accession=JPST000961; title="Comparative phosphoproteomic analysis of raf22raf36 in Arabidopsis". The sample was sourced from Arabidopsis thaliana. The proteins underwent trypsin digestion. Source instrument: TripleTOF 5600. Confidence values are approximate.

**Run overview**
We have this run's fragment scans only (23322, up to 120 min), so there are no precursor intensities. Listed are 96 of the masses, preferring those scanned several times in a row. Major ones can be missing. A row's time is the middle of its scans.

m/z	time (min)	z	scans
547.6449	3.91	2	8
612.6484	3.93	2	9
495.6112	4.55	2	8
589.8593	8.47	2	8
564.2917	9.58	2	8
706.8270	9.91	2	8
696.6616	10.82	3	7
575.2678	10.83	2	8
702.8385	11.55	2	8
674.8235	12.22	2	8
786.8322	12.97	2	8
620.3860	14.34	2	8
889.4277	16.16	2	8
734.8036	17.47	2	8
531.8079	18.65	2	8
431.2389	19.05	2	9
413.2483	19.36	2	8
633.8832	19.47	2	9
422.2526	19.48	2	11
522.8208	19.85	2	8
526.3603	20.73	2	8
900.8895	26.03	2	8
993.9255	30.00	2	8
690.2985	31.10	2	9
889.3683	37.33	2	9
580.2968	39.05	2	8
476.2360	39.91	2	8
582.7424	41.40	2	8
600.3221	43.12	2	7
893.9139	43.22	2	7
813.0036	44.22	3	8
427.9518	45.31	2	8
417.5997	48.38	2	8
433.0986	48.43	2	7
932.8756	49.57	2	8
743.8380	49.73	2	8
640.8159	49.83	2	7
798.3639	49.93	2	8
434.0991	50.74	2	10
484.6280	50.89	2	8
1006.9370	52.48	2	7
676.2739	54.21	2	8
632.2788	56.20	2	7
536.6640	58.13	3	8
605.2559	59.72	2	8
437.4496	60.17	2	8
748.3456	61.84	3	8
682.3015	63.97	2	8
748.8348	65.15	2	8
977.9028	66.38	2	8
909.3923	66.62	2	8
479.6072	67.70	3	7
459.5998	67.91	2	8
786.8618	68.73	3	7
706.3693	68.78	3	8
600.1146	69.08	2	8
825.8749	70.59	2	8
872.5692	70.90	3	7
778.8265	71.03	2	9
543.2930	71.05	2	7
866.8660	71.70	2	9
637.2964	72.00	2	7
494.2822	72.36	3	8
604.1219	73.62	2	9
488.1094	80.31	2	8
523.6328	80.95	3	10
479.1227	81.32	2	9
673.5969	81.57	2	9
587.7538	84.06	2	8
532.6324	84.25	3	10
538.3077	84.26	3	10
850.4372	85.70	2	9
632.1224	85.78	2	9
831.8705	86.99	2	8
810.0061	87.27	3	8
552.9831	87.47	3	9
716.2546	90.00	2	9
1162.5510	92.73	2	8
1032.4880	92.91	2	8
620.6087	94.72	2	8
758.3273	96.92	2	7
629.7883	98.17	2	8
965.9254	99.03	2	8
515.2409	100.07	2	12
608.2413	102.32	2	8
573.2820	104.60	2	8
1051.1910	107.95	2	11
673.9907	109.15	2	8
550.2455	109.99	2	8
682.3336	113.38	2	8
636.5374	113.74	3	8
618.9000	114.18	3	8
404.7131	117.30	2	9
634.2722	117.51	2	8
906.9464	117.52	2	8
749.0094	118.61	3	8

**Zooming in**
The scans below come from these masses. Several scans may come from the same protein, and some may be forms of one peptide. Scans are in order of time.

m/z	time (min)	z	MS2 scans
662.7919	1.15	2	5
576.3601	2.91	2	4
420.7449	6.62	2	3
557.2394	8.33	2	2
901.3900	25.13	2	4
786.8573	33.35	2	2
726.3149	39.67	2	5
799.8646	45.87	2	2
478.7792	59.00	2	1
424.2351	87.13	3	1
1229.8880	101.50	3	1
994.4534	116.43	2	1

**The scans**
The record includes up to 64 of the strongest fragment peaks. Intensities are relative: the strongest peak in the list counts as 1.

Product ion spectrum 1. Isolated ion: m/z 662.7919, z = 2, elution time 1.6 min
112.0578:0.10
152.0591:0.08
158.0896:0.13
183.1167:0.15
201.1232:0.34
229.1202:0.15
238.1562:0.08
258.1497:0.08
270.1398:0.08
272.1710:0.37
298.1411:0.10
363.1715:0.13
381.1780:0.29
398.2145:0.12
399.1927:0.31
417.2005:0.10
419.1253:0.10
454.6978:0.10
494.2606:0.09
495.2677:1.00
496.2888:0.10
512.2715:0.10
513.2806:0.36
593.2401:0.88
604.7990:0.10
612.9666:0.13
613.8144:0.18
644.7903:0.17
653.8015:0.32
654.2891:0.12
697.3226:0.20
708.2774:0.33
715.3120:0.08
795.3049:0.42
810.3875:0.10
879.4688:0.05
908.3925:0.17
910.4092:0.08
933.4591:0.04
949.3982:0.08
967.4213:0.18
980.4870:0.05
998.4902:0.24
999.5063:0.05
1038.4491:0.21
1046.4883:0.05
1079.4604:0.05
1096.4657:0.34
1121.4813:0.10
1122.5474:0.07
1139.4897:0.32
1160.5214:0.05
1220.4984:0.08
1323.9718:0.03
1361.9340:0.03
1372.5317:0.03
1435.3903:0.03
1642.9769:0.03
Peptide call: EVSTLSDPGS[Phospho]PR (prob. 99%)
Explained peaks:
mz,ion
158.0896,y1-NH3
201.1232,a2
229.1202,b2
272.1710,y2
298.1411,b3-H2O
398.2145,y4-H3PO4
399.1927,b4-H2O
417.2005,b4
454.6978,y8++
495.2677,y5-H3PO4
512.2715,b5-H2O
593.2401,y5
613.8144,parent-H3PO4++
654.2891,parent-NH3++
697.3226,y7-H3PO4
708.2774,y6
795.3049,y7
908.3925,y8
998.4902,y10-H3PO4
1079.4604,y10-NH3
1096.4657,y10

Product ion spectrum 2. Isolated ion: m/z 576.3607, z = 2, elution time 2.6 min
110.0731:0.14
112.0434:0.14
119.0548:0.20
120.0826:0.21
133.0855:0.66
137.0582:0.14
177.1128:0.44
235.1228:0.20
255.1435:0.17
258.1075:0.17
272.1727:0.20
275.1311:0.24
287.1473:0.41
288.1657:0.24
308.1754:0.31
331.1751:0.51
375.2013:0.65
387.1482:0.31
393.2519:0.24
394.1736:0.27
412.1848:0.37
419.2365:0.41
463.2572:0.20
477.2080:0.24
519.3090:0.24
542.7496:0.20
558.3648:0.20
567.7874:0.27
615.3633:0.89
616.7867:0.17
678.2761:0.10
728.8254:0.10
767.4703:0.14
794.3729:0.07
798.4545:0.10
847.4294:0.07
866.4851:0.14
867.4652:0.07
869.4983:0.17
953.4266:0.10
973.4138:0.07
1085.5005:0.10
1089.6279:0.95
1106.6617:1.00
Peptide call: no reliable match

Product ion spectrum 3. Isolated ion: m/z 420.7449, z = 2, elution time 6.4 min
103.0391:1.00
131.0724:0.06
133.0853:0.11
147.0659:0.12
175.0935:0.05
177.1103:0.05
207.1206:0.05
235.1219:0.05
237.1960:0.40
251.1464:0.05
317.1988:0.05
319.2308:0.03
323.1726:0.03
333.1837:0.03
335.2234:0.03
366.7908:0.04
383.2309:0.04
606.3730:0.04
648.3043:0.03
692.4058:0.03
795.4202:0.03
Peptide call: unassigned

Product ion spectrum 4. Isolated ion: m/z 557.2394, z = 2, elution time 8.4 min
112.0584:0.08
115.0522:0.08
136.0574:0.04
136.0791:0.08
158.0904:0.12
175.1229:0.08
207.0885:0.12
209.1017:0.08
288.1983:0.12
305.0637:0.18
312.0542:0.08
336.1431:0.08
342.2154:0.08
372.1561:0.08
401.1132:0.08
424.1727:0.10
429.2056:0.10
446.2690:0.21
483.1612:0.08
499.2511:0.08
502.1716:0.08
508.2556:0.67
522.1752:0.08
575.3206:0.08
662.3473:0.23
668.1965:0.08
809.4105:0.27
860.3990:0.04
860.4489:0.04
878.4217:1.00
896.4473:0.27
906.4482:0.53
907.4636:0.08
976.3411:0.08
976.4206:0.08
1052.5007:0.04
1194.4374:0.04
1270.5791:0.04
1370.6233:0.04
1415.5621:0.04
Peptide call: HS[Phospho]FSESALR (prob. 99%)
Explained peaks:
mz,ion
158.0904,y1-NH3
207.0885,b2-H3PO4
288.1983,y2
305.0637,b2
342.2154,y3-NH3
446.2690,y4
508.2556,parent-H3PO4++
575.3206,y5
662.3473,y6
668.1965,b5
809.4105,y7
878.4217,y8-H3PO4
976.4206,y8

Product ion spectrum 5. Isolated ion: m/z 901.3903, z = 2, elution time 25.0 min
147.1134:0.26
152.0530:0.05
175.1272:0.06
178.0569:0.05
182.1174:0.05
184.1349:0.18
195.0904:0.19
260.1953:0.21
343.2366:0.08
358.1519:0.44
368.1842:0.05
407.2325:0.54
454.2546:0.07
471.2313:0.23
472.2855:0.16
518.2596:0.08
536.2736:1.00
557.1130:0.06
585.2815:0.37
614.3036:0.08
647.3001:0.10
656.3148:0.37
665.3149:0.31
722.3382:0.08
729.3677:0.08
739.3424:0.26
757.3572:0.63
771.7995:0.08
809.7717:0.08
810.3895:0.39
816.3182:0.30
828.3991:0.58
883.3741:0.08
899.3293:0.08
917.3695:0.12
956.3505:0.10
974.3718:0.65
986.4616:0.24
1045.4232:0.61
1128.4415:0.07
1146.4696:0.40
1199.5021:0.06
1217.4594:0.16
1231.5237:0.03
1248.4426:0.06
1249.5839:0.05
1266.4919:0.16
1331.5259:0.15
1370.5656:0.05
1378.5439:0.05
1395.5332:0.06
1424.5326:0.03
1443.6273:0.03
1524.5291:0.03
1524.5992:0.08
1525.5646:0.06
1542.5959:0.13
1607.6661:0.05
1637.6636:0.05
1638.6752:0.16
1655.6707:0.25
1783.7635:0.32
Peptide call: GHYLNATAGTC[Trioxidation]EEM[Oxidation]IK (prob. 45%) / GHYLNATAGTC[Trioxidation]EEM[Oxidation]LK (prob. 45%)
Explained peaks (first sequence):
mz,ion
147.1134,y1
195.0904,b2
260.1953,y2
343.2366,y3-CH4SO
358.1519,b3
407.2325,y3
471.2313,b4
518.2596,y4-H2O
536.2736,y4
585.2815,b5
647.3001,y5-H2O
656.3148,b6
665.3149,y5
729.3677,a7
739.3424,b7-H2O
757.3572,b7
771.7995,b14++
810.3895,b8-H2O
816.3182,y6
828.3991,b8
917.3695,y7
974.3718,y8
986.4616,b10
1045.4232,y9
1128.4415,y10-H2O
1146.4696,y10
1199.5021,y11-H2O
1266.4919,b12
1331.5259,y12
1378.5439,b13-NH3
1395.5332,b13
1524.5992,b14-H2O
1525.5646,b14-NH3
1542.5959,b14
1607.6661,y14
1637.6636,b15-H2O
1655.6707,b15

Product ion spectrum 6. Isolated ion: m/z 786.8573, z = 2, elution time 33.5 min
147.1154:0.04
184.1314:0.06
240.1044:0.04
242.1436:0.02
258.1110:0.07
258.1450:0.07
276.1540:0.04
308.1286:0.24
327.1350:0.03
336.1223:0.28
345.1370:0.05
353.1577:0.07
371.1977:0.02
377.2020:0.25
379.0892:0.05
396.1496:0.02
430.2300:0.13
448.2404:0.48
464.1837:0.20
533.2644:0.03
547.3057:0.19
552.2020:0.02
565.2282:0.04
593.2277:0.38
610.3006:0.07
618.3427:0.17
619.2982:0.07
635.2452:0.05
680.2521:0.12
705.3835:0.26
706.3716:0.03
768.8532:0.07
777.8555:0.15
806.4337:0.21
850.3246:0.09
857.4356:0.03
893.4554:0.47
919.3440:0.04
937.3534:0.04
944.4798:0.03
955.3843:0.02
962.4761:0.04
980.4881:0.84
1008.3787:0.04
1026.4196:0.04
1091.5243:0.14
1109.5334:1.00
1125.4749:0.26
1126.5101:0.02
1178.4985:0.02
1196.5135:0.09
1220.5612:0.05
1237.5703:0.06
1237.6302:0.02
Peptide call: C[Trioxidation]ALQESSTSAVATEK (prob. 85%) / something unlisted (prob. 15%)
Explained peaks:
mz,ion
147.1154,y1
258.1110,internal-QE
258.1450,y2-H2O
276.1540,y2
308.1286,a3
336.1223,b3
377.2020,y3
430.2300,y4-H2O
448.2404,y4
464.1837,b4
547.3057,y5
565.2282,a5
593.2277,b5
610.3006,y12-H2O++
618.3427,y6
619.2982,y12++
680.2521,b6
705.3835,y7
777.8555,parent-H2O++
806.4337,y8
850.3246,b8-H2O
893.4554,y9
937.3534,b9-H2O
955.3843,b9
962.4761,y10-H2O
980.4881,y10
1008.3787,b10-H2O
1026.4196,b10
1091.5243,y11-H2O
1109.5334,y11
1125.4749,b11
1178.4985,b12-H2O
1196.5135,b12
1220.5612,y12-NH3
1237.5703,y12

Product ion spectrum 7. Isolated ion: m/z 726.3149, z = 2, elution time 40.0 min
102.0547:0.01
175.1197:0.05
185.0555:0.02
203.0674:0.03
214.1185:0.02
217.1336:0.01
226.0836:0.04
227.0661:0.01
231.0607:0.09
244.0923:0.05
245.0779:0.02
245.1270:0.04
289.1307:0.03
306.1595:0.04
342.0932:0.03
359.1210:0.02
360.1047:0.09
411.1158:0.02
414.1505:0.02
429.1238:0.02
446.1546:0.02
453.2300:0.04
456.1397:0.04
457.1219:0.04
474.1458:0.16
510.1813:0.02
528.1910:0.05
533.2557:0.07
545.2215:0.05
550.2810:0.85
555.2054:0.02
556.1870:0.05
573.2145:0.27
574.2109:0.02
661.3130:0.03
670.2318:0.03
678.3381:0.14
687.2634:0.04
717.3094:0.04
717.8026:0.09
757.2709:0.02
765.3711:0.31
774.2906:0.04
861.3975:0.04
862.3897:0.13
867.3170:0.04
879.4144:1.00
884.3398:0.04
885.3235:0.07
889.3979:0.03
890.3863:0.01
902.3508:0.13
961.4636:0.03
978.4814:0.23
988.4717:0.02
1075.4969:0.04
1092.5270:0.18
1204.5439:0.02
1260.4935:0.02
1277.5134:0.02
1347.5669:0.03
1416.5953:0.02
Peptide call: DDENVNSQPFMR (prob. 99%)
Explained peaks:
mz,ion
102.0547,immonium E
175.1197,y1
203.0674,a2
214.1185,internal-NV
217.1336,internal-PF-CO
226.0836,internal-EN-H2O
227.0661,internal-DE-H2O
231.0607,b2
244.0923,internal-EN
245.0779,internal-DE
245.1270,internal-PF
289.1307,y2-NH3
306.1595,y2
342.0932,b3-H2O
359.1210,internal-DEN
360.1047,b3
446.1546,a4
453.2300,y3
456.1397,b4-H2O
457.1219,b4-NH3
474.1458,b4
533.2557,y4-NH3
545.2215,a5
550.2810,y4
555.2054,b5-H2O
556.1870,b5-NH3
573.2145,b5
661.3130,y5-NH3
670.2318,b6-NH3
678.3381,y5
687.2634,b6
717.3094,parent-H2O++
717.8026,parent-NH3++
757.2709,b7-NH3
765.3711,y6
774.2906,b7
861.3975,y7-H2O
862.3897,y7-NH3
879.4144,y7
884.3398,b8-H2O
885.3235,b8-NH3
902.3508,b8
961.4636,y8-NH3
978.4814,y8
1075.4969,y9-NH3
1092.5270,y9
1204.5439,y10-NH3
1260.4935,b11-NH3
1277.5134,b11

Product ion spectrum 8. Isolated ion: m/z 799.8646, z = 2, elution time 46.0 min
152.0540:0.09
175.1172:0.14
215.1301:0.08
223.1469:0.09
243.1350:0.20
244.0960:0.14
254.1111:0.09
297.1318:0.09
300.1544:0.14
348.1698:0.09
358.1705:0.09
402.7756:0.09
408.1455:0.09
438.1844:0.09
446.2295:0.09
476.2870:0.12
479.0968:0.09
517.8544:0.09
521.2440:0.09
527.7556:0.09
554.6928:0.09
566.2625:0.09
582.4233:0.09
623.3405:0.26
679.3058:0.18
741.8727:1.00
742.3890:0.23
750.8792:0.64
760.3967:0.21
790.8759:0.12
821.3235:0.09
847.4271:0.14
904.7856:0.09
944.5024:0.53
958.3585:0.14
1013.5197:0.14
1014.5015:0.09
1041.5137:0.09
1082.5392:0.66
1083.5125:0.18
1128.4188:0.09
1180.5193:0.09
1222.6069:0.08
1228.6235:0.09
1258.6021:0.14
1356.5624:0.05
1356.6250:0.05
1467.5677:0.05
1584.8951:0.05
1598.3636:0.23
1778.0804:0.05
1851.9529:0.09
Peptide call: LEGTSS[Phospho]PSHFTSLR (prob. 90%) / LEGTS[Phospho]SPSHFTSLR (prob. 5%)
Explained peaks (first sequence):
mz,ion
175.1172,y1
243.1350,b2
300.1544,b3
476.2870,y4
623.3405,y5
742.3890,y6-H2O
750.8792,parent-H3PO4++
760.3967,y6
821.3235,b8-H2O
847.4271,y7
944.5024,y8
958.3585,b9-H2O
1013.5197,y9-H3PO4
1180.5193,y10-H2O
1258.6021,y12-H3PO4
1356.5624,y12

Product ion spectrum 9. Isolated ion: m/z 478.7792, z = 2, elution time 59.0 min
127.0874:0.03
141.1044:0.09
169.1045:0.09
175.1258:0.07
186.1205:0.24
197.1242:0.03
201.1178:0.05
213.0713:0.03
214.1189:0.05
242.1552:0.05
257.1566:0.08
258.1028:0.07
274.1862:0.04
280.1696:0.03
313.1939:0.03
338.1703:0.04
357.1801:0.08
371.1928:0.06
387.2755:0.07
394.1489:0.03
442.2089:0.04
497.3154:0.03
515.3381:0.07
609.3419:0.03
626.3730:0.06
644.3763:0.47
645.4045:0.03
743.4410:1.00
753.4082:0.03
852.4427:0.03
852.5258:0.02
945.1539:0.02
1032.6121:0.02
Peptide call: NVVEQLVR (prob. 99%)
Explained peaks:
mz,ion
186.1205,a2
214.1189,b2
257.1566,y2-NH3
274.1862,y2
357.1801,internal-VEQ
371.1928,internal-EQL
387.2755,y3
515.3381,y4
626.3730,y5-H2O
644.3763,y5
743.4410,y6

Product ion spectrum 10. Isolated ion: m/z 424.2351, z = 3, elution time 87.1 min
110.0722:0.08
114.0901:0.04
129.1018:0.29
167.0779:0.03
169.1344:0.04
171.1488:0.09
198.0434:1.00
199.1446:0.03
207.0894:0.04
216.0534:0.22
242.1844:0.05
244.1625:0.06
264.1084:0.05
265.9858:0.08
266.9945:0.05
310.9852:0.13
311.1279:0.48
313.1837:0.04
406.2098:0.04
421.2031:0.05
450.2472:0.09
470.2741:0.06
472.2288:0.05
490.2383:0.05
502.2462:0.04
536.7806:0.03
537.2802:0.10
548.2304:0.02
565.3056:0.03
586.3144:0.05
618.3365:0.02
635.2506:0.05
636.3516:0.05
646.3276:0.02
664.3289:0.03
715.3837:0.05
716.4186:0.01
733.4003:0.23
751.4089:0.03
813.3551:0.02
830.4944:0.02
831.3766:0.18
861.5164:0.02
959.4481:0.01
Peptide call: VVLKPVSHS[Phospho]PK (prob. 99%)
Explained peaks:
mz,ion
110.0722,immonium H
129.1018,y1-H2O
171.1488,a2
199.1446,b2
244.1625,y2
313.1837,y3-H3PO4
450.2472,y4-H3PO4
536.7806,y9++
537.2802,y5-H3PO4
548.2304,y4
586.3144,y10++
635.2506,y5
636.3516,y6-H3PO4
733.4003,y7-H3PO4
813.3551,y7-H2O
831.3766,y7

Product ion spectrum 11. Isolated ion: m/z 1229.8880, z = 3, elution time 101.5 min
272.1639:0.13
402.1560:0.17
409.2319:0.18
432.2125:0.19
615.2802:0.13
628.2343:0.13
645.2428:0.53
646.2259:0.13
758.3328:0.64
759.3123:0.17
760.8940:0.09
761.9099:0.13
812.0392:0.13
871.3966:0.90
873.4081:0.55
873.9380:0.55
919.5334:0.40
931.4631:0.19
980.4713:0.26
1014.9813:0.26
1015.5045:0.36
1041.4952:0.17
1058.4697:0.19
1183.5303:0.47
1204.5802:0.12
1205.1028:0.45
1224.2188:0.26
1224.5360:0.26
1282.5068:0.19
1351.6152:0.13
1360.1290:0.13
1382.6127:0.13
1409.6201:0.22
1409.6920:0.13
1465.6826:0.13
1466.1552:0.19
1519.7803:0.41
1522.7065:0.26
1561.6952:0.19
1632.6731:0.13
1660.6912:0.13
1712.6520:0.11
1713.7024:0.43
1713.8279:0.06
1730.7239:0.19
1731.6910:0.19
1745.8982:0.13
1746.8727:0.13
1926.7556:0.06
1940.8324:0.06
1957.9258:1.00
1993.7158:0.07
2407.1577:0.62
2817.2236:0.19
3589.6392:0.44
Peptide call: [Acetyl]-TEEQDLIDQS[Phospho]PPPSAPDPEPNSSTNPNSVIHPR (prob. 85%) / something unlisted (prob. 15%)
Explained peaks:
mz,ion
402.1560,b3
409.2319,y3
645.2428,b5
758.3328,b6
871.3966,b7
1014.9813,y19++
1183.5303,b10-H3PO4
1224.2188,parent-NH3+++
1351.6152,y25++
1360.1290,y26-H3PO4++
1465.6826,y27++
1519.7803,y14
1561.6952,b14-H3PO4
1713.7024,b15-NH3
1730.7239,b15
1957.9258,y18
2407.1577,y23
2817.2236,y26

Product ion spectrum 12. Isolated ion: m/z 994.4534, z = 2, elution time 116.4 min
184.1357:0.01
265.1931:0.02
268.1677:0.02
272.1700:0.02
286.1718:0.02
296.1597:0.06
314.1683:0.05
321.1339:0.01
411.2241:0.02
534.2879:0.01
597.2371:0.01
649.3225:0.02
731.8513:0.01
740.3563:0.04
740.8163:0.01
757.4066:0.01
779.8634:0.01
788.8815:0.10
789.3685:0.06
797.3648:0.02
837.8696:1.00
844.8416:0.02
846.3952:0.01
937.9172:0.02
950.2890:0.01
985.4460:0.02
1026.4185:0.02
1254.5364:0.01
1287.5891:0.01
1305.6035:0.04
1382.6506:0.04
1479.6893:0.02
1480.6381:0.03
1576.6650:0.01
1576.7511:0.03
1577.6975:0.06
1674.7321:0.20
Peptide call: [Acetyl]-ASIPPPELDNDSLASS[Phospho]PR (prob. 85%) / [Acetyl]-ASIPPPELDNDSLAS[Phospho]SPR (prob. 15%)
Explained peaks (first sequence):
mz,ion
272.1700,y2
286.1718,a3
296.1597,b3-H2O
314.1683,b3
411.2241,b4
534.2879,internal-PPPEL
597.2371,y5
740.3563,y14-H3PO4++
740.8163,y13++
788.8815,y15-H3PO4++
797.3648,y7
837.8696,y15++
937.9172,y17++
985.4460,parent-H2O++
1026.4185,y9
1254.5364,y11
1382.6506,y13-H3PO4
1479.6893,y14-H3PO4
1480.6381,y13
1576.7511,y15-H3PO4
1577.6975,y14
1674.7321,y15

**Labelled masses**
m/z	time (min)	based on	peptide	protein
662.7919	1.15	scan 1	EVSTLSDPGS[Phospho]PR	AT4g05150/C17L7_70 (Q940N7)
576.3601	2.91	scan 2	not assigned	-
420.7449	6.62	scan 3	not assigned	-
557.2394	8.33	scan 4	HS[Phospho]FSESALR	JAC1
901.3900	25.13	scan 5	GHYLNATAGTC[Trioxidation]EEM[Oxidation]IK (I or L uncertain)	rbcL (or a close relative)
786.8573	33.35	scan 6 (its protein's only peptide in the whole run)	C[Trioxidation]ALQESSTSAVATEK	NDHV (rests on one peptide)
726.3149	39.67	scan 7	DDENVNSQPFMR	rbcL (or a close relative)
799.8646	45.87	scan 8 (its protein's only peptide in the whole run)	LEGTSS[Phospho]PSHFTSLR (site uncertain)	ATG18B (rests on one peptide)
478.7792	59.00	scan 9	NVVEQLVR	GLO1
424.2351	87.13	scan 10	VVLKPVSHS[Phospho]PK	CLMP1
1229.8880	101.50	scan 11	[Acetyl]-TEEQDLIDQS[Phospho]PPPSAPDPEPNSSTNPNSVIHPR	TBCC domain-containing protein 1 (A0A178VHF8)
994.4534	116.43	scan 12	[Acetyl]-ASIPPPELDNDSLASS[Phospho]PR (site uncertain)	AT4g05150/C17L7_70 (Q940N7)

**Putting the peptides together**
- Scans 1 and 12: 2 peptides of AT4g05150/C17L7_70 (At4g05150, Q940N7). These scans cover residues 33-50 and 261-272 of its 477 residues.
- Scans 5 and 7: 2 peptides of Ribulose bisphosphate carboxylase large chain (rbcL, O03042). These scans cover residues 202-213 and 237-252 of its 479 residues. Each could also come from a close relative.